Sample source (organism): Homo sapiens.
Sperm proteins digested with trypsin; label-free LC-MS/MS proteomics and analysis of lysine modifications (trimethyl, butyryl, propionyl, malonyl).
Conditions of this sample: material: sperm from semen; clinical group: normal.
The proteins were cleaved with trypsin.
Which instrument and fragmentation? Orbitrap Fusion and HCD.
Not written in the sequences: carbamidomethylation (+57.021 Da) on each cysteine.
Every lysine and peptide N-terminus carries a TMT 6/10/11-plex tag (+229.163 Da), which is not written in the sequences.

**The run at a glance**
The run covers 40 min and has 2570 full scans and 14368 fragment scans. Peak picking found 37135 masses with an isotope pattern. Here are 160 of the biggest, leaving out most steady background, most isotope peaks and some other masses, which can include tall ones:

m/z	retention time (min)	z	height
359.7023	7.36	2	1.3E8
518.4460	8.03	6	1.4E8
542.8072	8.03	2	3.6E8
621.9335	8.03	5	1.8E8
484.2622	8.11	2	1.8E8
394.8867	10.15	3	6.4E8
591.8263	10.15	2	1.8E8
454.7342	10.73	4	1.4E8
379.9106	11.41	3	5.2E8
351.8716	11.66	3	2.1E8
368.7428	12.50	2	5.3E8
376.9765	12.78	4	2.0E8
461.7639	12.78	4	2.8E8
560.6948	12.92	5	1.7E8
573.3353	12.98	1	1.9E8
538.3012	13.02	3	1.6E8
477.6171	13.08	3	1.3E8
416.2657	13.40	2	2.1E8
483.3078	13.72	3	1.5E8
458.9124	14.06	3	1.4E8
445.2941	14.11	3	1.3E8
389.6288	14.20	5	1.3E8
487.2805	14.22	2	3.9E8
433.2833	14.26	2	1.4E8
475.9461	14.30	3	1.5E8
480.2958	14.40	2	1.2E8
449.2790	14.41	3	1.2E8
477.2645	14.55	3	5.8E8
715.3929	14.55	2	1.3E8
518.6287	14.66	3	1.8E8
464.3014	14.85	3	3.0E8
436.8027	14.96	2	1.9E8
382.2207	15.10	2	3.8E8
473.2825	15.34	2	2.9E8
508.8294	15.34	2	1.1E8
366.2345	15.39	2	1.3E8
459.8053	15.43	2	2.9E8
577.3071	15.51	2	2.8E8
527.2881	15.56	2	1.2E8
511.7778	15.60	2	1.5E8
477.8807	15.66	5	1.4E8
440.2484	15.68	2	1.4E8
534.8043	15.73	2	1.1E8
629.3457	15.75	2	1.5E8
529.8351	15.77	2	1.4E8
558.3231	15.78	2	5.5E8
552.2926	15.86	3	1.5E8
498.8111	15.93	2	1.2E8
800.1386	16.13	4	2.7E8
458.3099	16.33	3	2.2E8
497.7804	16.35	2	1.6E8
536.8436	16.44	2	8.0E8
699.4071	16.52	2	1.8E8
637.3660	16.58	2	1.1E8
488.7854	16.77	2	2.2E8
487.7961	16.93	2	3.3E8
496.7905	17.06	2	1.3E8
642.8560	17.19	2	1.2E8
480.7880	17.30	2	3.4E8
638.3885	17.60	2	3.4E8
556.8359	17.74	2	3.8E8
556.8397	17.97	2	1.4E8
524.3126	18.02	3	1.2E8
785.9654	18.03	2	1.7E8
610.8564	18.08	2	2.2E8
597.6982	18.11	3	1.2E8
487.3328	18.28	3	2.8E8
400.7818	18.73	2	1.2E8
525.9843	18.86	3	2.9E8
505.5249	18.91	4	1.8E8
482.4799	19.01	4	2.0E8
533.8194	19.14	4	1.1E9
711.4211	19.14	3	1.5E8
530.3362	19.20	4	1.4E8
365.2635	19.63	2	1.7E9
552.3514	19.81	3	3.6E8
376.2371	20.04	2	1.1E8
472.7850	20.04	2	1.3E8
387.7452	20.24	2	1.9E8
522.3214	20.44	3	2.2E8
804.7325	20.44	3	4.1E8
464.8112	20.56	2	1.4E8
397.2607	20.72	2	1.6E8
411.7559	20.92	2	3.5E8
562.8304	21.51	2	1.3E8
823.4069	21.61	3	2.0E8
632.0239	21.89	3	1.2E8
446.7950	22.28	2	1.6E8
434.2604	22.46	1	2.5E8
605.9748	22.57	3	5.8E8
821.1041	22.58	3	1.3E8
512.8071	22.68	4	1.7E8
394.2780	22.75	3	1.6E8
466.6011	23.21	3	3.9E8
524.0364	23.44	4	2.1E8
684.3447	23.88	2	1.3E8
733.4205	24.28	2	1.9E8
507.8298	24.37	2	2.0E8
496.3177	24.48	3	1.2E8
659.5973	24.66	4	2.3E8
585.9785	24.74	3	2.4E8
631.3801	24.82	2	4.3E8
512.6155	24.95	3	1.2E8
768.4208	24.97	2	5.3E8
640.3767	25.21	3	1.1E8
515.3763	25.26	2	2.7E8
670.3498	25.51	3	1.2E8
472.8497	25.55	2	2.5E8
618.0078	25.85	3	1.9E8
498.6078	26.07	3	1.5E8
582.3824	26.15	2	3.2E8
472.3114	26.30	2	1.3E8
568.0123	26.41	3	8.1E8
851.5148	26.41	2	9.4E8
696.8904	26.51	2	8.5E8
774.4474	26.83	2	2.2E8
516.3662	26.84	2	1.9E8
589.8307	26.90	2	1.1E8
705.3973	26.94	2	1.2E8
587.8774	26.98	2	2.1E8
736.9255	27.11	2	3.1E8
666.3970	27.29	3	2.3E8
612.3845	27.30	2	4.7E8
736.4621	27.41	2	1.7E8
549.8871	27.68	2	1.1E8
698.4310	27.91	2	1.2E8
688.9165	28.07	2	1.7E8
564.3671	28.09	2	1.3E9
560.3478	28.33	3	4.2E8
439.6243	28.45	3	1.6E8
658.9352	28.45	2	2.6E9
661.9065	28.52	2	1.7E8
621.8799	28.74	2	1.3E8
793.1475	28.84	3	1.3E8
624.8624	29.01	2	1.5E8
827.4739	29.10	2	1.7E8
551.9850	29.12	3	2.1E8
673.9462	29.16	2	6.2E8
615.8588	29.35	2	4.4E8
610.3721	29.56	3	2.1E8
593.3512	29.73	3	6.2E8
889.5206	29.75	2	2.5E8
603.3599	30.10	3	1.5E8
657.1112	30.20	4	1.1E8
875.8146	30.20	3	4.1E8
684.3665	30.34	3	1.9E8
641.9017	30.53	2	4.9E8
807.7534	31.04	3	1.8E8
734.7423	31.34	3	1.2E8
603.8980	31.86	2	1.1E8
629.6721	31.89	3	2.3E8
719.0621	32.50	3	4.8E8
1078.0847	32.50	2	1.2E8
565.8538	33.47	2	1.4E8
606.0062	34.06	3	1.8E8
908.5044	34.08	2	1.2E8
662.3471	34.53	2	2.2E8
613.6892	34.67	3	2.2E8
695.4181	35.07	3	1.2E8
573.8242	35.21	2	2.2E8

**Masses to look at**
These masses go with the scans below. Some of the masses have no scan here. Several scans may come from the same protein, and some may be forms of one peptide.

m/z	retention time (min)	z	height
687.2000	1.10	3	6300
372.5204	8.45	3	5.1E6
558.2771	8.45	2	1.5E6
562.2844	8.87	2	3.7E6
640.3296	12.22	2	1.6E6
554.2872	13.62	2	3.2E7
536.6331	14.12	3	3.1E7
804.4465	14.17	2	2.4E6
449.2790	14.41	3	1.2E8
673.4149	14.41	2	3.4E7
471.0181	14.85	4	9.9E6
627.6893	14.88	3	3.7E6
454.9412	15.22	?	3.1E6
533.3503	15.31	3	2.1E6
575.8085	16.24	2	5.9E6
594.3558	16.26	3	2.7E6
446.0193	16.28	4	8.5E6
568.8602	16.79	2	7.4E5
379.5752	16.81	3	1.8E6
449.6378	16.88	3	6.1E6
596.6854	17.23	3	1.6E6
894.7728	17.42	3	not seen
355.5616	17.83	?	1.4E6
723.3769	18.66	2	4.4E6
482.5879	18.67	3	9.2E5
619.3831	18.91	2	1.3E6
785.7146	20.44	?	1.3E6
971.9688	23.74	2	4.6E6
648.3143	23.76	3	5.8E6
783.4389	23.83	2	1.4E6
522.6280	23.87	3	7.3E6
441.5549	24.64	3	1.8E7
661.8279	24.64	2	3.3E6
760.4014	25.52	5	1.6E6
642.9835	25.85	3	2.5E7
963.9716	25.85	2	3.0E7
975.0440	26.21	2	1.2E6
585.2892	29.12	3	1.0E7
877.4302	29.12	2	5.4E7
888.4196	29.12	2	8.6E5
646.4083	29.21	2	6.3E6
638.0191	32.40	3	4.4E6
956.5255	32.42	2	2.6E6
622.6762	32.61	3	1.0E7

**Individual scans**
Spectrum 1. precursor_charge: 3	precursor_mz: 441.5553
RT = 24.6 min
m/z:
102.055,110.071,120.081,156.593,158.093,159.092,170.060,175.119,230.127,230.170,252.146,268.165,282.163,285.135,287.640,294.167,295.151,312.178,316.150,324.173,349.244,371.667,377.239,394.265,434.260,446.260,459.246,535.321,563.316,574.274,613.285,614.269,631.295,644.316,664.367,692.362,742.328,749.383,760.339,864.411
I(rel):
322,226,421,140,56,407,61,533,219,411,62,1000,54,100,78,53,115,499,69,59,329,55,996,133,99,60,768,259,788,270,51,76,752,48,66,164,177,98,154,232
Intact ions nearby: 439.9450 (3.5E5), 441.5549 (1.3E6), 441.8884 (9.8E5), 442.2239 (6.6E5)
ID: FWEGDFHR
How sure: near certain
Explained peaks:
102.055	immonium E
110.071	immonium H
120.081	immonium F
156.593	y2²⁺
158.093	y1-NH3
159.092	immonium W
175.119	y1
230.127	y3²⁺
230.170	tag ion
285.135	int(FH)
287.640	y4²⁺
294.167	y2-H2O
295.151	y2-NH3
312.178	y2
316.150	y5²⁺
349.244	a1
371.667	y6-H2O²⁺
377.239	b1
459.246	y3
535.321	a2
563.316	b2
574.274	y4
613.285	y5-H2O
614.269	y5-NH3
631.295	y5
664.367	a3
692.362	b3
742.328	y6-H2O
749.383	b4
760.339	y6
864.411	b5

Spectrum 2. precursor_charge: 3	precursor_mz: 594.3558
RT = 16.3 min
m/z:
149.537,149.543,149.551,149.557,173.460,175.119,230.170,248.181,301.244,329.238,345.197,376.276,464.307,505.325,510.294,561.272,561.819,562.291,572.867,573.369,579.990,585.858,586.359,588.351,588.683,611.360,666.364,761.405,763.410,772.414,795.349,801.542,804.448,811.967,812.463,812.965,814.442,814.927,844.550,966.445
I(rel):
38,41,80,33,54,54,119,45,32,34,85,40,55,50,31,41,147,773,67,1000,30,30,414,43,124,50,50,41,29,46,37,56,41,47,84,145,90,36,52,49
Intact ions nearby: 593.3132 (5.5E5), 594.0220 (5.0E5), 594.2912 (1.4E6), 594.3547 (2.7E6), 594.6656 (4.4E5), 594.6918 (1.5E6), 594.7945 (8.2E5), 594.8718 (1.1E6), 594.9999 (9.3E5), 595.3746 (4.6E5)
ID: RGDVDEFKK
How sure: very likely
Explained peaks:
230.170	tag ion
376.276	y1
505.325	y4²⁺
588.351	parent-H2O³⁺
588.683	parent-NH3³⁺
772.414	b5

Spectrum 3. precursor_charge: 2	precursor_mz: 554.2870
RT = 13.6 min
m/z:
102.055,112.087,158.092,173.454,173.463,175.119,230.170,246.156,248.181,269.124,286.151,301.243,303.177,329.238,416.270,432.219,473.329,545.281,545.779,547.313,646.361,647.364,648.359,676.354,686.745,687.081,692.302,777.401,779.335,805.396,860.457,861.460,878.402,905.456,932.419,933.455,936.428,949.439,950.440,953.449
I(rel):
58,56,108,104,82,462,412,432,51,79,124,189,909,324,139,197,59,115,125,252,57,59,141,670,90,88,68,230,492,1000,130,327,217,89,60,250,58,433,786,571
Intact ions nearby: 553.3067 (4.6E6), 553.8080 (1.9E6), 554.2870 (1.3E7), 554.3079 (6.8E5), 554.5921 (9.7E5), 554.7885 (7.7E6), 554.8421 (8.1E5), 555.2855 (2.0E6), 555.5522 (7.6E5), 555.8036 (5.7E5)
ID: VSMEEQR
How sure: near certain
Explained peaks:
102.055	immonium E
112.087	immonium R-NH3
158.092	y1-NH3
175.119	y1
230.170	tag ion
286.151	y2-NH3
301.243	a1
303.177	y2
329.238	b1
416.270	b2
432.219	y3
545.281	parent-H2O²⁺
545.779	parent-NH3²⁺
547.313	b3
648.359	a4
676.354	b4
692.302	y5
777.401	a5
779.335	y6
805.396	b5
905.456	a6
933.455	b6

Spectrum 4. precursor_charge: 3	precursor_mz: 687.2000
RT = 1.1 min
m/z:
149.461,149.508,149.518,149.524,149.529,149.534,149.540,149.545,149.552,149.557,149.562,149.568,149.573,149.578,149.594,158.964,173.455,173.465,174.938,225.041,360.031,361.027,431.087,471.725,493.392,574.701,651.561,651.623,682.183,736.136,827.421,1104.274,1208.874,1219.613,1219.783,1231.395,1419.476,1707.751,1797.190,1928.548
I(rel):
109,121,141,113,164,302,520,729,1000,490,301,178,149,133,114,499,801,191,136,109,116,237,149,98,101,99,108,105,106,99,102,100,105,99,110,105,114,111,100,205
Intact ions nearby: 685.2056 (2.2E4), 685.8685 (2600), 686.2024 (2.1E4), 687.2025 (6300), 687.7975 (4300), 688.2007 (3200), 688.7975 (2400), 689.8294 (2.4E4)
ID: unknown

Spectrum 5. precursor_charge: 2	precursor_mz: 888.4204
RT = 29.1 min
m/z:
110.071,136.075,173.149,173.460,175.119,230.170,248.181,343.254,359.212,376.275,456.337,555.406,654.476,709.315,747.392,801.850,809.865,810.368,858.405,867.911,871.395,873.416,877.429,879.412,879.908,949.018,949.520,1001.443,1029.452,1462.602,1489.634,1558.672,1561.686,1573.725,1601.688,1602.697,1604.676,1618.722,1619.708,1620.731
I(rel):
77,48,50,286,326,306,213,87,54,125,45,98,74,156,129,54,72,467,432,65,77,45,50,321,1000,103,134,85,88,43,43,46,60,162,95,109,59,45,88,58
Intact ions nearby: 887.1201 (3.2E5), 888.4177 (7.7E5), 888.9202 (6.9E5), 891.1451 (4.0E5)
ID: unidentified

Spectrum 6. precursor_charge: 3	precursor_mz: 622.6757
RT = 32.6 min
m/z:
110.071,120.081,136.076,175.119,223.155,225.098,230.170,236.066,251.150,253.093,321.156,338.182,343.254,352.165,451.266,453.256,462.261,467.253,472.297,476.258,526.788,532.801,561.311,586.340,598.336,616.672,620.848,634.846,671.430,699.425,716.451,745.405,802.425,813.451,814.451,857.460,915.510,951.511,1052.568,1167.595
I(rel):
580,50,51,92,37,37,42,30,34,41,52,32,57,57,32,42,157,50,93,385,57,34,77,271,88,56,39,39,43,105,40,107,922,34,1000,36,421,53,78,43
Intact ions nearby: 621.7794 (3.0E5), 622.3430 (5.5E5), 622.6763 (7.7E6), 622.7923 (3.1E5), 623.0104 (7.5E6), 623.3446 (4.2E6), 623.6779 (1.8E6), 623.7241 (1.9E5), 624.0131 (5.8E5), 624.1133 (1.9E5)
ID: IENIDHLGFFIYR
How sure: near certain
Explained peaks:
110.071	immonium H
120.081	immonium F
136.076	immonium Y
175.119	y1
223.155	int(HL-CO)
225.098	int(DH-CO)
230.170	tag ion
251.150	int(HL)
253.093	int(DH)
321.156	y2-NH3
338.182	y2
343.254	b1
352.165	int(GFF)
451.266	y3
467.253	b6-H2O²⁺
472.297	b2
476.258	b6²⁺
526.788	y8²⁺
532.801	b7²⁺
561.311	b8²⁺
586.340	b3
598.336	y4
616.672	parent-H2O³⁺
634.846	b9²⁺
671.430	a4
699.425	b4
745.405	y5
802.425	y6
814.451	b5
915.510	y7
951.511	b6
1052.568	y8
1167.595	y9

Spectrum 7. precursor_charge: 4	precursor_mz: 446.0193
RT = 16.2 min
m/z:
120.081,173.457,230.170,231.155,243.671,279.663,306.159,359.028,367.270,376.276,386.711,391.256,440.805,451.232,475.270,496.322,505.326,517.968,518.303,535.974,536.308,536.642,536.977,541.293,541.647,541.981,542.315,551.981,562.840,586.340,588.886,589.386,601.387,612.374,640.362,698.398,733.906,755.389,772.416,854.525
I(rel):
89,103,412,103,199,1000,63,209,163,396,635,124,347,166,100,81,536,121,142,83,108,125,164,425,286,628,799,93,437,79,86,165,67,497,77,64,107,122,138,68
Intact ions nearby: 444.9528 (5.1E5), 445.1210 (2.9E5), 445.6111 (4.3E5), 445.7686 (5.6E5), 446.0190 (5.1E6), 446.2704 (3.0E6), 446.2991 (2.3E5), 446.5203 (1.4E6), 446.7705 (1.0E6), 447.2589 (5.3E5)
The same neutral mass as scan 2, at another charge and at about the same time. Recurring here: scan 2's b5, y1 and y4²⁺.
ID: RGDVDEFKK
How sure: near certain
Explained peaks:
120.081	immonium F
230.170	tag ion
279.663	b3²⁺
367.270	y2²⁺
376.276	y1
386.711	b5²⁺
440.805	y3²⁺
451.232	b6²⁺
496.322	y4-H2O²⁺
505.326	y4²⁺
541.293	b3-NH3
562.840	y5²⁺
612.374	y6²⁺
640.362	b4-NH3
698.398	y8²⁺
755.389	b5-NH3
772.416	b5

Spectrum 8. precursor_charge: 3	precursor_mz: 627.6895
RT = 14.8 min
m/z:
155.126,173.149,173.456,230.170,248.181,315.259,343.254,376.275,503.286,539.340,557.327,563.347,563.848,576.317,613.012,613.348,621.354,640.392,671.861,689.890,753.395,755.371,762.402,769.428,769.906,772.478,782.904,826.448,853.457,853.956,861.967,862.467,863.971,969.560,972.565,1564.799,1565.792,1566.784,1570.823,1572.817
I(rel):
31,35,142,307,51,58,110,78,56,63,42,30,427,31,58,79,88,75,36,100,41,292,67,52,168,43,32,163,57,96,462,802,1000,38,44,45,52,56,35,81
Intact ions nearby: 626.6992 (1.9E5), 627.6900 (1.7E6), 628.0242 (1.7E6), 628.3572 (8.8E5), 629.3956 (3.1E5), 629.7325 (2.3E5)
ID: LCHDKETYK
How sure: near certain
Explained peaks:
230.170	tag ion
315.259	a1
343.254	b1
376.275	y1
503.286	b2
539.340	y2
563.848	y5²⁺
621.354	y6²⁺
640.392	y3
671.861	b7²⁺
689.890	y7²⁺
753.395	b8²⁺
755.371	b4
769.428	y4
769.906	y8²⁺

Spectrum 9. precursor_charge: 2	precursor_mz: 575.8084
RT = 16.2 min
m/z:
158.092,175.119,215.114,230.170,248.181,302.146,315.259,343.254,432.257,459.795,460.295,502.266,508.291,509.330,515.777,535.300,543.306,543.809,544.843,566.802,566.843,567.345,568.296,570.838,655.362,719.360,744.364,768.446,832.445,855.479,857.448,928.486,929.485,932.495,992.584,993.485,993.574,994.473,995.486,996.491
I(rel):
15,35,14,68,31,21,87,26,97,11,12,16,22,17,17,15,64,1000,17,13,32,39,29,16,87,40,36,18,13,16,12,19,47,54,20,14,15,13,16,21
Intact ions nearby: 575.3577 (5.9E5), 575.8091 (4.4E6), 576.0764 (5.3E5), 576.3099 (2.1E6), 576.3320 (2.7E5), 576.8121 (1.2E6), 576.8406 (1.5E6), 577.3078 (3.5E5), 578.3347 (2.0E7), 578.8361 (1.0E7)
ID: IM(+15.99)NDLSGR
How sure: near certain
Explained peaks:
158.092	y1-NH3
175.119	y1
215.114	y2-NH3
230.170	tag ion
302.146	y3-NH3
315.259	a1
343.254	b1
432.257	y4
543.809	parent-CH4SO²⁺
566.802	parent-H2O²⁺
655.362	b4-CH4SO
719.360	b4
744.364	y7-CH4SO
768.446	b5-CH4SO
832.445	b5
855.479	b6-CH4SO

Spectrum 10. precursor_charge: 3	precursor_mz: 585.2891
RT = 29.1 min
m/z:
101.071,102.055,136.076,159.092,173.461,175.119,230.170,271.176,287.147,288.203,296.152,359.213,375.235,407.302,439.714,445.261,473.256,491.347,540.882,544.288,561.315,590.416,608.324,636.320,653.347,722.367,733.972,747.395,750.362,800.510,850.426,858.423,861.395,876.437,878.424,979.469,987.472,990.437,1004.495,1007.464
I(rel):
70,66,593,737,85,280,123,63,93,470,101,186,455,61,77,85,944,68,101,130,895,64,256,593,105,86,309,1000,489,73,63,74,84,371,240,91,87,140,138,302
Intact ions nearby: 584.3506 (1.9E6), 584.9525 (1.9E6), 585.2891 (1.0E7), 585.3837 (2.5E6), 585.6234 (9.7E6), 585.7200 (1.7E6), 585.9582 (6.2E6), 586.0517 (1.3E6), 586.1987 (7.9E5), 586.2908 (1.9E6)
ID: ENYNQEWWSLR
How sure: near certain
Explained peaks:
101.071	immonium Q
102.055	immonium E
136.076	immonium Y
159.092	immonium W
175.119	y1
230.170	tag ion
271.176	y2-NH3
288.203	y2
359.213	b1
375.235	y3
445.261	a2
473.256	b2
544.288	y4-NH3
561.315	y4
608.324	a3
636.320	b3
722.367	a4
747.395	y5
750.362	b4
850.426	a5
858.423	y6-H2O
861.395	b5-NH3
876.437	y6
878.424	b5
979.469	a6
987.472	y7-NH3
990.437	b6-NH3
1004.495	y7
1007.464	b6

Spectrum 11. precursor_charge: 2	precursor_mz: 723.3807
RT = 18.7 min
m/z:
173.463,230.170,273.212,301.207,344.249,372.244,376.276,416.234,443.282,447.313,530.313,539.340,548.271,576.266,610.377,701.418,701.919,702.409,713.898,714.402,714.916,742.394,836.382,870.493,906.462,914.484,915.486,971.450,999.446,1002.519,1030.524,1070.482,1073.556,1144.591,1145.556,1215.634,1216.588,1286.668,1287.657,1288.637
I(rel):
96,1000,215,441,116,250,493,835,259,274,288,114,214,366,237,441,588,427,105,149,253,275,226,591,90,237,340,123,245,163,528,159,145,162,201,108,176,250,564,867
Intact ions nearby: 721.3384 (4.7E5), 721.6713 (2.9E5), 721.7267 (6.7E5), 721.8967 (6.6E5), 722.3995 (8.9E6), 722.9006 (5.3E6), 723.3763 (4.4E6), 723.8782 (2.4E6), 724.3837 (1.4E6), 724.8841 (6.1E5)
ID: ADCPYYAK
How sure: near certain
Explained peaks:
230.170	tag ion
273.212	a1
301.207	b1
376.276	y1
416.234	b2
447.313	y2
548.271	a3
576.266	b3
610.377	y3
836.382	b5
870.493	y5
971.450	a6
999.446	b6
1030.524	y6
1070.482	b7
1145.556	y7
Another precursor seems to contribute: AAASPDYYK, 2+, precursor 722.40. Ions: b2 372.244, b3 443.282, b4 530.313, y2 539.340, b6 742.394, y5 914.484

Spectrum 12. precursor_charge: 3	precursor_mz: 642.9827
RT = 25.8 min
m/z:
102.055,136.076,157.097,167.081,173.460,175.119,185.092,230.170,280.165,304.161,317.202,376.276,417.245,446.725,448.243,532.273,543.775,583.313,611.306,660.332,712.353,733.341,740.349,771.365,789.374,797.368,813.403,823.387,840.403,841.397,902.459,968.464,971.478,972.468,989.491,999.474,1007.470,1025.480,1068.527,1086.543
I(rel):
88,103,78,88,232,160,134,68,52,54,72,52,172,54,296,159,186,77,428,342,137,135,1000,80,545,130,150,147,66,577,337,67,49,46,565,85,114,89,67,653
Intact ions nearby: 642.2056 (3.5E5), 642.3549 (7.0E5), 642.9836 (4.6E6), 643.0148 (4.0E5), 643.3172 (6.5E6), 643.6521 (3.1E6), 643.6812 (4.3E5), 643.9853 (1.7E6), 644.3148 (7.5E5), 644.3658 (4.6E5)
ID: SMYETPSLEQDLER
How sure: near certain
Explained peaks:
102.055	immonium E
136.076	immonium Y
157.097	int(PS-CO)
167.081	int(PS-H2O)
175.119	y1
185.092	int(PS)
230.170	tag ion
304.161	y2
317.202	b1
417.245	y3
448.243	b2
532.273	y4
543.775	y9²⁺
583.313	a3
611.306	b3
660.332	y5
712.353	a4
740.349	b4
771.365	y6-H2O
789.374	y6
813.403	a5
823.387	b5-H2O
841.397	b5
902.459	y7
971.478	y8-H2O
972.468	y8-NH3
989.491	y8
1007.470	b7-H2O
1025.480	b7
1068.527	y9-H2O
1086.543	y9

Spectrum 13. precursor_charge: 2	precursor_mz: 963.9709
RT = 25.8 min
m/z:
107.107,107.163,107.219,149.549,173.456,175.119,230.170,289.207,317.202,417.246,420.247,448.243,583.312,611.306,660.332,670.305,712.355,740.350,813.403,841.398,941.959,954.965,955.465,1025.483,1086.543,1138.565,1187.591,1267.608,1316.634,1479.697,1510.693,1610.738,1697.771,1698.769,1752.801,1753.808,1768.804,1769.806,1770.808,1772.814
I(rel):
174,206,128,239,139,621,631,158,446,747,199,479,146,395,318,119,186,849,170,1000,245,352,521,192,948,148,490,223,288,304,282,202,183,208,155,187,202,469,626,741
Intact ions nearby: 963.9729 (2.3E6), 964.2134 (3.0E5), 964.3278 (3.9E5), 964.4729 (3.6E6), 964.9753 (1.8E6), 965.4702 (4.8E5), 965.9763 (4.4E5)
Same neutral mass as scan 12, in a different charge state and at about the same time. Shared peaks include that scan's b3, b4, b5, b7, y1, y3, y5 and y9.
ID: SMYETPSLEQDLER
How sure: near certain
Explained peaks:
175.119	y1
230.170	tag ion
289.207	a1
317.202	b1
417.246	y3
420.247	a2
448.243	b2
583.312	a3
611.306	b3
660.332	y5
670.305	int(PSLEQD)
712.355	a4
740.350	b4
813.403	a5
841.398	b5
954.965	parent-H2O²⁺
955.465	parent-NH3²⁺
1025.483	b7
1086.543	y9
1138.565	b8
1187.591	y10
1267.608	b9
1316.634	y11
1479.697	y12
1510.693	b11
1610.738	y13

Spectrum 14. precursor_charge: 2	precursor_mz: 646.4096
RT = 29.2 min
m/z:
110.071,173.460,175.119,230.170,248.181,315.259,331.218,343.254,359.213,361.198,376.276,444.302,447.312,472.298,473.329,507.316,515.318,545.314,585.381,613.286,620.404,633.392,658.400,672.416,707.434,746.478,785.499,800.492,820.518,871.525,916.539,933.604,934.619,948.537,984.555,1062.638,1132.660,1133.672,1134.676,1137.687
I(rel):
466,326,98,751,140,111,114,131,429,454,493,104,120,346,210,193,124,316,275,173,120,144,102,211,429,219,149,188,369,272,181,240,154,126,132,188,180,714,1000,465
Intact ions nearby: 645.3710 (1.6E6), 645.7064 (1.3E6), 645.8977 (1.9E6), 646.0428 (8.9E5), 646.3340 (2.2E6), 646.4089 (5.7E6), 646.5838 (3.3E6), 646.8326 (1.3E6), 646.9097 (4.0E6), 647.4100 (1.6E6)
ID: EIISLMK
How sure: near certain
Explained peaks:
230.170	tag ion
331.218	a1
359.213	b1
376.276	y1
444.302	a2
472.298	b2
507.316	y2
585.381	b3
620.404	y3
672.416	b4
707.434	y4
785.499	b5
820.518	y5
916.539	b6
933.604	y6

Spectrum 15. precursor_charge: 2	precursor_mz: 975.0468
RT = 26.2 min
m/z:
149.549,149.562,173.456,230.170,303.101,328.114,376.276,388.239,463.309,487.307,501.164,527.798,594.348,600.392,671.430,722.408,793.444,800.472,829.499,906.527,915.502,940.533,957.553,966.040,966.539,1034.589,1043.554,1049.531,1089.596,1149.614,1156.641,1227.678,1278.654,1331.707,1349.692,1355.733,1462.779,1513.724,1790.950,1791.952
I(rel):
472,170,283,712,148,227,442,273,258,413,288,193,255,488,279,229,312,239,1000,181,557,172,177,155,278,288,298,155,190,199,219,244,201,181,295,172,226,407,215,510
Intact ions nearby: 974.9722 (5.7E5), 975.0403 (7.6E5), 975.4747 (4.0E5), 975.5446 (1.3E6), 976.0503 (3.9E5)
ID: GTVLAEDQLAQMSK
How sure: near certain
Explained peaks:
230.170	tag ion
376.276	y1
388.239	b2
463.309	y2
487.307	b3
594.348	y3
600.392	b4
671.430	b5
722.408	y4
793.444	y5
800.472	b6
906.527	y6
915.502	b7
966.040	parent-H2O²⁺
966.539	parent-H2O²⁺ iso1
1034.589	y7
1043.554	b8
1149.614	y8
1156.641	b9
1227.678	b10
1278.654	y9
1349.692	y10
1355.733	b11
1462.779	y11

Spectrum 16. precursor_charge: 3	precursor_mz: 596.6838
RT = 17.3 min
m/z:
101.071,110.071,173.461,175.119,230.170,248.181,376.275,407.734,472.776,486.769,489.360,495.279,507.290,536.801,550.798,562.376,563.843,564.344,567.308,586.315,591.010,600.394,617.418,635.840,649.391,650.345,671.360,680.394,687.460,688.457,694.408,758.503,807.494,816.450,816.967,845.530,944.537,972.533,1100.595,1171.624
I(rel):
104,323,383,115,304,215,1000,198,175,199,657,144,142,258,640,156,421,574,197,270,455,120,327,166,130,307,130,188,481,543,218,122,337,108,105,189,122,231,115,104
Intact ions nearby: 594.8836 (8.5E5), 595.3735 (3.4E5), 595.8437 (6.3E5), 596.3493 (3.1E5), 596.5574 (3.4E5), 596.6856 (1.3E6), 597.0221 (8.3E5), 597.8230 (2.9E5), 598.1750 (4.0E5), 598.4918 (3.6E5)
ID: RGELESAQAQIK
How sure: near certain
Explained peaks:
101.071	immonium Q
230.170	tag ion
376.275	y1
407.734	b5²⁺
486.769	b7²⁺
489.360	y2
550.798	b8²⁺
586.315	b9²⁺
591.010	parent-NH3³⁺
600.394	y3-NH3
617.418	y3
650.345	b10²⁺
688.457	y4
944.537	a7
972.533	b7
1100.595	b8
1171.624	b9
Another precursor seems to contribute: QPAPAIHSAPTIK, 3+, precursor 597.03. Ions: y4 687.460, b5 694.408, b6 807.494, y6 845.530

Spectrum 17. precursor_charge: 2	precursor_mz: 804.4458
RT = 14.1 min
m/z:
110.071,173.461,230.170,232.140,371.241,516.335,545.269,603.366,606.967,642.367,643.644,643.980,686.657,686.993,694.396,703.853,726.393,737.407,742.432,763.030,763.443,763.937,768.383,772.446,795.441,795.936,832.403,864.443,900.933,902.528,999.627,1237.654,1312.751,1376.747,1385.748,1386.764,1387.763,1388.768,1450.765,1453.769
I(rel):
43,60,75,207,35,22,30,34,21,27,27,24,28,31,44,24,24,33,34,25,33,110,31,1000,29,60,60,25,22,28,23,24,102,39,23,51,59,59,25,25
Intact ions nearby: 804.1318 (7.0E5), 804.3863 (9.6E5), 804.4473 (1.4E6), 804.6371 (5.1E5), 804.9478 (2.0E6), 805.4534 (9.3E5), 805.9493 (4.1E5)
ID: SM(+15.99)LEKPTDGR
How sure: very likely
Explained peaks:
230.170	tag ion
232.140	y2
545.269	y5
642.367	b4-CH4SO
772.446	parent-CH4SO²⁺
795.441	parent-H2O²⁺
795.936	parent-NH3²⁺
902.528	y6
999.627	b5-CH4SO
1312.751	b8-CH4SO
1376.747	b8

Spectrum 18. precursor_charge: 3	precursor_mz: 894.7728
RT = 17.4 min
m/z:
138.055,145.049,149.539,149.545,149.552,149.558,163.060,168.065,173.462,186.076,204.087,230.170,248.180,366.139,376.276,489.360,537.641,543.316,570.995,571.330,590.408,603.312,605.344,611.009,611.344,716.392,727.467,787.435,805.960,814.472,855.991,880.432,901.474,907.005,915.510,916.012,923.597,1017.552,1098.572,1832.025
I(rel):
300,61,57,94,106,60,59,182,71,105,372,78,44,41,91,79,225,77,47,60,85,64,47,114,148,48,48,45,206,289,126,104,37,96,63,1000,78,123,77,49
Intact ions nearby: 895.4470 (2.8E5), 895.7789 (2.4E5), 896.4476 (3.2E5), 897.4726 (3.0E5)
ID: NMQIAN(+1054.37)HTLK
How sure: very likely
Explained peaks:
138.055	ox HexNAc fragment
168.065	ox HexNAc-2H2O
186.076	ox HexNAc-H2O
204.087	ox HexNAc
230.170	tag ion
366.139	ox HexHexNAc
376.276	y1
489.360	y2
543.316	Y0³⁺
590.408	y3
603.312	b3
611.009	Y1³⁺
611.344	Y1³⁺ iso1
716.392	b4
727.467	y4
787.435	b5
814.472	Y0²⁺
901.474	b6
916.012	Y1²⁺
1017.552	Y2²⁺
1098.572	Y3²⁺

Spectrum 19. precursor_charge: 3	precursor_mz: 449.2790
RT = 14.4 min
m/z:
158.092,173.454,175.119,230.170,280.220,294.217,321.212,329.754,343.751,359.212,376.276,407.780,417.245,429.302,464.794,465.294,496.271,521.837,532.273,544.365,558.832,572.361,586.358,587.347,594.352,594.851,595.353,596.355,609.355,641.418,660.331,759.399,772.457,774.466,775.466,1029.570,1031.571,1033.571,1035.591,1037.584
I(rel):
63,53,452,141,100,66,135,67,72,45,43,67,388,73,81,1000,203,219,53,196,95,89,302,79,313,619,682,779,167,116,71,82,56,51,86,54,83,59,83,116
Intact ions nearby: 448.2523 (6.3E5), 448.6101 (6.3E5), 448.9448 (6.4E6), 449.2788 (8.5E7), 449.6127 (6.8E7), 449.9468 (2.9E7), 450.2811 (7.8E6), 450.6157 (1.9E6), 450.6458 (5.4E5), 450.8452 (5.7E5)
ID: KVQDLER
How sure: near certain
Explained peaks:
158.092	y1-NH3
175.119	y1
230.170	tag ion
294.217	b1²⁺
343.751	b2²⁺
407.780	b3²⁺
417.245	y3
465.294	b4²⁺
521.837	b5²⁺
532.273	y4
586.358	b6²⁺
660.331	y5
759.399	y6

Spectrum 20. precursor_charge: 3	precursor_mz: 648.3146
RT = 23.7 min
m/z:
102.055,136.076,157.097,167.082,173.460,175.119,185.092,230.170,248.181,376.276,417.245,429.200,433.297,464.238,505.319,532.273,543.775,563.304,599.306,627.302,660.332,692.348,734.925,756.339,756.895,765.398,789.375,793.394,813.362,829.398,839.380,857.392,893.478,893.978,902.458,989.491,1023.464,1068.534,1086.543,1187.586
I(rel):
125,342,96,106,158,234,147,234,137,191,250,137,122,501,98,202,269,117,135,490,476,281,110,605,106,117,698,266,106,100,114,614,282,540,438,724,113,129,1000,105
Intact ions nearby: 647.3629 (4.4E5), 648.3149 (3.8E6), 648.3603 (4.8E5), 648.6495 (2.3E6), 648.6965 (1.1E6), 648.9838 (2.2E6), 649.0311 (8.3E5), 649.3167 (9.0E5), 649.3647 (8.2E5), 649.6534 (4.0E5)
Relative to scan 13, the neutral mass is about 15.99 Da heavier. The peaks in common include that scan's y1, y3, y5, y9 and y10. Moved by the same mass: that scan's b2 to 464.238, b3 to 627.302, b4 to 756.339, b5 to 857.392.
ID: SM(+15.99)YETPSLEQDLER
How sure: near certain
Explained peaks:
102.055	immonium E
136.076	immonium Y
157.097	int(PS-CO)
167.082	int(PS-H2O)
175.119	y1
185.092	int(PS)
230.170	tag ion
417.245	y3
464.238	b2
532.273	y4
543.775	y9²⁺
563.304	b3-CH4SO
599.306	a3
627.302	b3
660.332	y5
692.348	b4-CH4SO
756.339	b4
789.375	y6
793.394	b5-CH4SO
829.398	a5
839.380	b5-H2O
857.392	b5
902.458	y7
989.491	y8
1023.464	b7-H2O
1068.534	y9-H2O
1086.543	y9
1187.586	y10

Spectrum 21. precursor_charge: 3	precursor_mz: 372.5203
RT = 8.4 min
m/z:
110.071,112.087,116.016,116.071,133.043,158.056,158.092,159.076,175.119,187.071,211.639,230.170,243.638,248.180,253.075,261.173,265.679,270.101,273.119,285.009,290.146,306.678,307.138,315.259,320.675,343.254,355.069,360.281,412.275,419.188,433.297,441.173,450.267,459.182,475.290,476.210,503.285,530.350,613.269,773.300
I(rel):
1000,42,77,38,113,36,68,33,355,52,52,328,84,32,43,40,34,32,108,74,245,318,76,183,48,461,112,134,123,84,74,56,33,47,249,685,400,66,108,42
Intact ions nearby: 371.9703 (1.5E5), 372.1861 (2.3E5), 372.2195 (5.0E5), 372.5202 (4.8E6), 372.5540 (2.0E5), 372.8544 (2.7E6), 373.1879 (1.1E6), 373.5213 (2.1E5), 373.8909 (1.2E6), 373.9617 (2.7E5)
ID: LCHGEDR
How sure: near certain
Explained peaks:
110.071	immonium H
112.087	immonium R-NH3
133.043	immonium C(cam)
158.092	y1-NH3
159.076	int(GE-CO)
175.119	y1
187.071	int(GE)
230.170	tag ion
273.119	y2-NH3
290.146	y2
307.138	y5²⁺
315.259	a1
320.675	b3²⁺
343.254	b1
419.188	y3
459.182	y4-NH3
475.290	a2
476.210	y4
503.285	b2
613.269	y5
773.300	y6

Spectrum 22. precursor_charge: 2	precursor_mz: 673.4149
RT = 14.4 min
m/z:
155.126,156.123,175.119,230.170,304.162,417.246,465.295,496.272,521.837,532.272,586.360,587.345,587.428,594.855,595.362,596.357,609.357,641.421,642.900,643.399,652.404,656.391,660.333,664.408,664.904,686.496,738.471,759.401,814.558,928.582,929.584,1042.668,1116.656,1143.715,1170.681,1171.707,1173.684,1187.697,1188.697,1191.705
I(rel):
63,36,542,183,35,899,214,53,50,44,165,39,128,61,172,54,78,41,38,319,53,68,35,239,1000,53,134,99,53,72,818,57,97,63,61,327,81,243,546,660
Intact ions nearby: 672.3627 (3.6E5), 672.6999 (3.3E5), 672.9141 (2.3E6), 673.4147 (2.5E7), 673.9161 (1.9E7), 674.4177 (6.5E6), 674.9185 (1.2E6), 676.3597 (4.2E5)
Same neutral mass as scan 19, in a different charge state and at about the same time. Recurring here: that scan's b4²⁺, b5²⁺, b6²⁺, y1, y3, y4, y5 and y6.
ID: KVQDLER
How sure: near certain
Explained peaks:
175.119	y1
230.170	tag ion
304.162	y2
417.246	y3
465.295	b4²⁺
521.837	b5²⁺
532.272	y4
586.360	b6²⁺
587.428	b1
660.333	y5
664.408	parent-H2O²⁺
664.904	parent-NH3²⁺
686.496	b2
759.401	y6
814.558	b3
929.584	b4
1042.668	b5
1143.715	a6
1171.707	b6

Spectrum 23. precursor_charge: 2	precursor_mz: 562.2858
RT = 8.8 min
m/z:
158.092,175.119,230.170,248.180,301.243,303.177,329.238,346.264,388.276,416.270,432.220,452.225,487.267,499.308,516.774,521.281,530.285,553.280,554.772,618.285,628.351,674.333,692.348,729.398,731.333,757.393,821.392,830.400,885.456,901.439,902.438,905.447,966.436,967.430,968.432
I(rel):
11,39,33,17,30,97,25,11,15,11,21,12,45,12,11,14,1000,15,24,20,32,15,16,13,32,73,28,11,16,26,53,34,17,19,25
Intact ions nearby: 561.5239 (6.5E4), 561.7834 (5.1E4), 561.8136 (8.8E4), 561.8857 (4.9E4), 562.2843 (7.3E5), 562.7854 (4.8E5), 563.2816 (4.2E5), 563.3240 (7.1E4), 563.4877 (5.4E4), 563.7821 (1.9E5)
Relative to scan 3, this peptide measures about 16.00 Da heavier. Shared peaks include scan 3's b1, b2, y1, y2 and y3. Moved by the same mass: scan 3's b4 to 692.348, b5 to 821.392.
ID: VSM(+15.99)EEQR
How sure: near certain
Explained peaks:
158.092	y1-NH3
175.119	y1
230.170	tag ion
301.243	a1
303.177	y2
329.238	b1
388.276	a2
416.270	b2
432.220	y3
499.308	b3-CH4SO
530.285	parent-CH4SO²⁺
553.280	parent-H2O²⁺
628.351	b4-CH4SO
674.333	b4-H2O
692.348	b4
731.333	y6-CH4SO
757.393	b5-CH4SO
821.392	b5
885.456	b6-CH4SO

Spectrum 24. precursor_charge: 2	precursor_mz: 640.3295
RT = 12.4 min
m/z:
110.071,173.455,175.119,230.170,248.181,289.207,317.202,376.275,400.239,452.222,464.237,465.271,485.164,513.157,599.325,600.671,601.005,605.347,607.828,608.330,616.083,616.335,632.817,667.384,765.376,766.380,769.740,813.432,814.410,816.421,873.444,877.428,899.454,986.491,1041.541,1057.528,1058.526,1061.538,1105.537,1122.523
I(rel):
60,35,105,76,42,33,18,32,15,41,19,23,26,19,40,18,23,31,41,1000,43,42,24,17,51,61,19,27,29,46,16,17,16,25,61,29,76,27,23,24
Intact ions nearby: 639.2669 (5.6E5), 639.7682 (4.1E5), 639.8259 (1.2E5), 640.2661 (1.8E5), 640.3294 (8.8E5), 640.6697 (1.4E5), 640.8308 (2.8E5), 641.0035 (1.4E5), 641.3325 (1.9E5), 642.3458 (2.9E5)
ID: SM(+15.99)PTSGALDR
How sure: very likely
Explained peaks:
175.119	y1
230.170	tag ion
289.207	a1
317.202	b1
400.239	b2-CH4SO
464.237	b2
608.330	parent-CH4SO²⁺
813.432	b7-CH4SO
816.421	y8
877.428	b7
899.454	y9-CH4SO
1041.541	b9-CH4SO
1105.537	b9

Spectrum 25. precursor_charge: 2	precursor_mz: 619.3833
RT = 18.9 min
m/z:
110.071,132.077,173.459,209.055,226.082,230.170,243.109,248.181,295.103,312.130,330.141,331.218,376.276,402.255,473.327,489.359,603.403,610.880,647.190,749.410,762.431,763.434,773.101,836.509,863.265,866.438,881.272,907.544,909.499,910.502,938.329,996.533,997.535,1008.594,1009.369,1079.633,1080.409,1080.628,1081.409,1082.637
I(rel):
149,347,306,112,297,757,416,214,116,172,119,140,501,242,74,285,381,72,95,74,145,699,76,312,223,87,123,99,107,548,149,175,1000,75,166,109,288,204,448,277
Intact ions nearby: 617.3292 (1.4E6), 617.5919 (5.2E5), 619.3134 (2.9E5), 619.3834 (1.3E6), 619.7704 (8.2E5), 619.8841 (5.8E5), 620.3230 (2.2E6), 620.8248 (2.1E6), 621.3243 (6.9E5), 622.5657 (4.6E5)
ID: TAPSYIK
How sure: very likely
Explained peaks:
230.170	tag ion
331.218	b1
376.276	y1
402.255	b2
489.359	y2
749.410	b5
836.509	y5
907.544	y6

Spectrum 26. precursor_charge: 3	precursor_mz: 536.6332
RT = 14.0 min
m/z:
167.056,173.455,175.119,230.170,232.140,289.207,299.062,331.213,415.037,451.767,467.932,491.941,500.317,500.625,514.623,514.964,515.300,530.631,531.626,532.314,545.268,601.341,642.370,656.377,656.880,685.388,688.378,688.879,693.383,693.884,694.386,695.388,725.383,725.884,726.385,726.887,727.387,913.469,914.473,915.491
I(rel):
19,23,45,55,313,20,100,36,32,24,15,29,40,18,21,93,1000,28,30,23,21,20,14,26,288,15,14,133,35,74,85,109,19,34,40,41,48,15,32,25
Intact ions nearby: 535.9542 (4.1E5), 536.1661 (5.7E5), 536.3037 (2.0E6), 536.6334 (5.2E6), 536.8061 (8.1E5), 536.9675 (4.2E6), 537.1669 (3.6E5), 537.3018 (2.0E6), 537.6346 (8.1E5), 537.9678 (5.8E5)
ID: SM(+15.99)LEKPTDGR
How sure: very likely
Explained peaks:
175.119	y1
230.170	tag ion
232.140	y2
289.207	a1
451.767	y6²⁺
515.300	parent-CH4SO³⁺
530.631	parent-H2O³⁺
532.314	b5²⁺
545.268	y5
642.370	b4-CH4SO
688.879	b8²⁺

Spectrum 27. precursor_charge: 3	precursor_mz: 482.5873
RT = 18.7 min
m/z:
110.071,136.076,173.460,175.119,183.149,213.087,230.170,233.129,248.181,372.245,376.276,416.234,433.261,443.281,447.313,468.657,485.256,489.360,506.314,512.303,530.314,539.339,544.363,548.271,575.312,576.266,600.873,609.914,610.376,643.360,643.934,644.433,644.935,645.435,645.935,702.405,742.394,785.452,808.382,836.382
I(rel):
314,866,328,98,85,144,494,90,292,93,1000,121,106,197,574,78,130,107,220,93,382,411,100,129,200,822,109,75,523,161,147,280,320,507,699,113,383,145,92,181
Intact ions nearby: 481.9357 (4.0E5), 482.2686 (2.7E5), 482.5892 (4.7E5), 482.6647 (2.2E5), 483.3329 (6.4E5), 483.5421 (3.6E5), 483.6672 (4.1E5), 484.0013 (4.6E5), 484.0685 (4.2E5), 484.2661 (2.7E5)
The same neutral mass as scan 11, in a different charge state and at about the same time. Shared peaks include that scan's b2, b3, b5, y1, y2 and y3.
ID: ADCPYYAK
How sure: near certain
Explained peaks:
136.076	immonium Y
230.170	tag ion
376.276	y1
416.234	b2
447.313	y2
548.271	a3
576.266	b3
610.376	y3
808.382	a5
836.382	b5
Another precursor seems to contribute: AAASPDYYK, 3+, precursor 481.93. Ions: b2 372.245, b3 443.281, b4 530.314, y2 539.339, y3 702.405, b6 742.394

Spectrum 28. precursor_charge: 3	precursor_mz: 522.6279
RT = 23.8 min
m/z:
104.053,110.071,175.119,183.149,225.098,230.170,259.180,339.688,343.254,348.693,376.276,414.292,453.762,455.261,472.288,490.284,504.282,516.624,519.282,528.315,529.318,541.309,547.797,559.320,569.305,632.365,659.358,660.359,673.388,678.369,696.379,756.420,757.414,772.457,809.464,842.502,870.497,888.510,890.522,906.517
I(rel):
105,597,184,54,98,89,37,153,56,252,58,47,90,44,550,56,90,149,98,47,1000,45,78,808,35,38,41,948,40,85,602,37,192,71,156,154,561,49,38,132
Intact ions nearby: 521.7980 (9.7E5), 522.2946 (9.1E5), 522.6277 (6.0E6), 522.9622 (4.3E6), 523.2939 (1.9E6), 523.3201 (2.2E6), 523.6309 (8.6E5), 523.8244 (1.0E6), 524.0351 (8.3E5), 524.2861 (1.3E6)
ID: IADMPLHSPLSR
How sure: near certain
Explained peaks:
104.053	immonium M
110.071	immonium H
175.119	y1
225.098	int(HS)
230.170	tag ion
339.688	y6-H2O²⁺
343.254	b1
348.693	y6²⁺
414.292	b2
453.762	y8²⁺
455.261	y4-NH3
472.288	y4
504.282	b7²⁺
516.624	parent-H2O³⁺
519.282	y9²⁺
529.318	b3
541.309	y5-H2O
547.797	b8²⁺
559.320	y5
632.365	a4
660.359	b4
678.369	y6-H2O
696.379	y6
757.414	b5
809.464	y7
842.502	a6
870.497	b6
888.510	y8-H2O
906.517	y8

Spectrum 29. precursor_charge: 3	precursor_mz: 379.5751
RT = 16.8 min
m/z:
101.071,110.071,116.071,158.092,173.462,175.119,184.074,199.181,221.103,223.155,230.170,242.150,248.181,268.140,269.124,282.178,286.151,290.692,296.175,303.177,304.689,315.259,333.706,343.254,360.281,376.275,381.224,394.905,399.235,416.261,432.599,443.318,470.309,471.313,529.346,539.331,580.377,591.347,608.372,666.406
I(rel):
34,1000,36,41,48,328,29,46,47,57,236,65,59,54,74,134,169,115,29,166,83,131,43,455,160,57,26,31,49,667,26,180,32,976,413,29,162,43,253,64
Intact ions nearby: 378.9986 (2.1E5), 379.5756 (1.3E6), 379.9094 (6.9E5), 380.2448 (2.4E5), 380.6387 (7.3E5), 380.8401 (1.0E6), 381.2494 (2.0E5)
ID: LQHIIQR
How sure: near certain
Explained peaks:
101.071	immonium Q
110.071	immonium H
158.092	y1-NH3
175.119	y1
230.170	tag ion
242.150	int(IQ)
286.151	y2-NH3
296.175	b3-NH3²⁺
303.177	y2
304.689	b3²⁺
315.259	a1
333.706	y5²⁺
343.254	b1
399.235	y3-NH3
416.261	y3
443.318	a2
471.313	b2
529.346	y4
580.377	a3
591.347	b3-NH3
608.372	b3
666.406	y5

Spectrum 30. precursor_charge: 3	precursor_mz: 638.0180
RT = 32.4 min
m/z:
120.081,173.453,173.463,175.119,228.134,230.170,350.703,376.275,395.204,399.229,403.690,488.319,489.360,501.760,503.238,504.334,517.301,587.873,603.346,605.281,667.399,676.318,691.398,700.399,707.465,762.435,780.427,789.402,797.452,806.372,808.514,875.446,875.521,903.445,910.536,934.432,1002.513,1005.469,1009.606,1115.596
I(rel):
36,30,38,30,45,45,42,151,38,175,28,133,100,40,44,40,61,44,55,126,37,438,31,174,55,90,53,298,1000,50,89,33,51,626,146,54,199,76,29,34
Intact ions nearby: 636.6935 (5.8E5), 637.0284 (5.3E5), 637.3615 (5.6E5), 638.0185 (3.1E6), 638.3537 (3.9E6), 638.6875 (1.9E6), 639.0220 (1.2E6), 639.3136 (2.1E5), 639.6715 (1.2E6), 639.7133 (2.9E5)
ID: DMEALNVLPPDVLTR
How sure: near certain
Explained peaks:
175.119	y1
228.134	int(LN)
230.170	tag ion
350.703	y6²⁺
399.229	y7²⁺
488.319	y4
603.346	y5
605.281	b3
676.318	b4
700.399	y6
780.427	y7-NH3
789.402	b5
797.452	y7
875.446	a6
903.445	b6
910.536	y8
1002.513	b7
1009.606	y9
1115.596	b8
Another precursor seems to contribute: VAGYAALLEQYQK, 3+, precursor 638.04. Ions: y1 376.275, y2 504.334, y3 667.399, b5 691.398, b6 762.435, b7 875.521

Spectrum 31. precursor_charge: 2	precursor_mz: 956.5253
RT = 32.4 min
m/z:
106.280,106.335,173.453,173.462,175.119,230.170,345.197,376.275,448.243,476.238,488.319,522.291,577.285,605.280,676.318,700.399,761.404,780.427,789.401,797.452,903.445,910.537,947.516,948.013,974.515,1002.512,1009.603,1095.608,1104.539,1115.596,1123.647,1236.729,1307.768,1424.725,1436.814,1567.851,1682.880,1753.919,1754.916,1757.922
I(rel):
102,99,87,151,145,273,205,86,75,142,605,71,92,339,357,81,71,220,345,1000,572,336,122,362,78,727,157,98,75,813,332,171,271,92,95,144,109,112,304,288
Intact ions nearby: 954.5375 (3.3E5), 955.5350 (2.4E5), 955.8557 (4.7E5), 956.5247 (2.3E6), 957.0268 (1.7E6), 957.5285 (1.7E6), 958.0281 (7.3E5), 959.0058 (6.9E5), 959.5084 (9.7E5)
The same neutral mass as scan 30, at another charge and at about the same time. Recurring here: scan 30's b7, b8, y1, y4, y6, y7, y8 and y9.
ID: DMEALNVLPPDVLTR
How sure: near certain
Explained peaks:
175.119	y1
230.170	tag ion
345.197	b1
448.243	a2
476.238	b2
488.319	y4
522.291	int(PPDVL)
577.285	a3
605.280	b3
676.318	b4
700.399	y6
761.404	a5
780.427	y7-NH3
789.401	b5
797.452	y7
903.445	b6
910.537	y8
947.516	parent-H2O²⁺
948.013	parent-NH3²⁺
974.515	a7
1002.512	b7
1009.603	y9
1115.596	b8
1123.647	y10
1236.729	y11
1307.768	y12
1424.725	b11
1436.814	y13
1567.851	y14

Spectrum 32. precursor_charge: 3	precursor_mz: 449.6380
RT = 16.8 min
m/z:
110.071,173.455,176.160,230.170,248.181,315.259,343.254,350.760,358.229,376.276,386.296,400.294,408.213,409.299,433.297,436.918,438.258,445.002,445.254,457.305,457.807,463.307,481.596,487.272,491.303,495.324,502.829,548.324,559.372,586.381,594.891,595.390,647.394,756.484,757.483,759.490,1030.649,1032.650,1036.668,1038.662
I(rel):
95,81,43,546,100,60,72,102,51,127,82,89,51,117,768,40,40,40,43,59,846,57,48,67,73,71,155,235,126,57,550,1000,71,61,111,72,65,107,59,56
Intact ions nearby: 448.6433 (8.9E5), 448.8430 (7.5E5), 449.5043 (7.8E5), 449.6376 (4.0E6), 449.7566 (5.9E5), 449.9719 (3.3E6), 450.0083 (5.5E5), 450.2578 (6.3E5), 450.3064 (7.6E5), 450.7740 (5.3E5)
ID: IKVYLPR
How sure: very likely
Explained peaks:
230.170	tag ion
315.259	a1
343.254	b1
350.760	b2²⁺
400.294	b3²⁺
502.829	y6²⁺
548.324	y4
647.394	y5

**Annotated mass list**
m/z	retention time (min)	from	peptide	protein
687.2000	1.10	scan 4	unknown	-
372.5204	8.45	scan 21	LCHGEDR	SPMIP10
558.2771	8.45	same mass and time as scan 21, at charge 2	LCHGEDR	SPMIP10
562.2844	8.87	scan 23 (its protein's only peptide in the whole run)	VSM(+15.99)EEQR	PSMD4 (rests on one peptide)
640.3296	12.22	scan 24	SM(+15.99)PTSGALDR	PGM1
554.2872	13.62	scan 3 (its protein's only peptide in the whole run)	VSMEEQR	PSMD4 (rests on one peptide)
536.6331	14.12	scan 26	SM(+15.99)LEKPTDGR	ACE
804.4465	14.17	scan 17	SM(+15.99)LEKPTDGR	ACE
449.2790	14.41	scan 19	KVQDLER	ACE
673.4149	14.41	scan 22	KVQDLER	ACE
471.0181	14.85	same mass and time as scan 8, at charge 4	LCHDKETYK	ITM2B
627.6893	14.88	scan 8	LCHDKETYK	ITM2B
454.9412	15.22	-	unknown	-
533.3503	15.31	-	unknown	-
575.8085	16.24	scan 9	IM(+15.99)NDLSGR	REEP6
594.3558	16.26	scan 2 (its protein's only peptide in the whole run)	RGDVDEFKK	FAM118B (rests on one peptide)
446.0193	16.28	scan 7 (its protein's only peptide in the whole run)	RGDVDEFKK	FAM118B (rests on one peptide)
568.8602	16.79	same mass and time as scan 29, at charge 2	LQHIIQR	CEP135
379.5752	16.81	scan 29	LQHIIQR	CEP135
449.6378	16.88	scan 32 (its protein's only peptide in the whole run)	IKVYLPR	SERPINB14 of Gallus gallus, a contaminant (rests on one peptide)
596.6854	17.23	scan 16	RGELESAQAQIK	CEP135
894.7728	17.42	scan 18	NMQIAN(+1054.37)HTLK	ACE
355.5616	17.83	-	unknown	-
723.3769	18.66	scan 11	ADCPYYAK	MDH1B
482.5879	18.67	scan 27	ADCPYYAK	MDH1B
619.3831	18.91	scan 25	TAPSYIK	MDH1B
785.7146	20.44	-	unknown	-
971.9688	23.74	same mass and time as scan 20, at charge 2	SM(+15.99)YETPSLEQDLER	ACE
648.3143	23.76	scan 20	SM(+15.99)YETPSLEQDLER	ACE
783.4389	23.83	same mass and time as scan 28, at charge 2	IADMPLHSPLSR	SPMIP10
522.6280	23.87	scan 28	IADMPLHSPLSR	SPMIP10
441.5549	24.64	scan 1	FWEGDFHR	CARS1
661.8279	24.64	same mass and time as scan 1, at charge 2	FWEGDFHR	CARS1
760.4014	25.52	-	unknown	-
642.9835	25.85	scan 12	SMYETPSLEQDLER	ACE
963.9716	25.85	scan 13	SMYETPSLEQDLER	ACE
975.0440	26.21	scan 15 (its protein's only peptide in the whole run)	GTVLAEDQLAQMSK	SNF8 (rests on one peptide)
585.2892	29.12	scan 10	ENYNQEWWSLR	ACE
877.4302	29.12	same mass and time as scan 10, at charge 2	ENYNQEWWSLR	ACE
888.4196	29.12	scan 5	unknown	-
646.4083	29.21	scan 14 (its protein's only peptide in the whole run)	EIISLMK	RIPK1 (rests on one peptide)
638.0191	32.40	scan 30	DMEALNVLPPDVLTR	CARS1
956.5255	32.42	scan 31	DMEALNVLPPDVLTR	CARS1
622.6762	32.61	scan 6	IENIDHLGFFIYR	ITM2B

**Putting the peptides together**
- Scans 1, 30 and 31: 2 peptides of Cysteine--tRNA ligase, cytoplasmic (CARS1, P49589). These scans cover residues 218-240 of its 748 residues.
- Scans 6 and 8: 2 peptides of Integral membrane protein 2B (ITM2B, Q9Y287). These scans cover residues 209-230 of its 266 residues.
- Scans 10, 12, 13, 17, 18, 19, 20, 22 and 26: 5 peptides of Angiotensin-converting enzyme (ACE, P12821). These scans cover residues 690-699, 723-729, 827-840, 944-953 and 1084-1094 of its 1306 residues.
- Scans 11, 25 and 27: 2 peptides of Putative malate dehydrogenase 1B (MDH1B, Q5I0G3). These scans cover residues 10-17 and 300-306 of its 518 residues.
- Scans 16 and 29: 2 peptides of Centrosomal protein of 135 kDa (CEP135, Q66GS9). These scans cover residues 464-470 and 691-702 of its 1140 residues.
- Scans 21 and 28: 2 peptides of Sperm-associated microtubule inner protein 10 (SPMIP10, Q6ZNM6). These scans cover residues 89-95 and 108-119 of its 134 residues.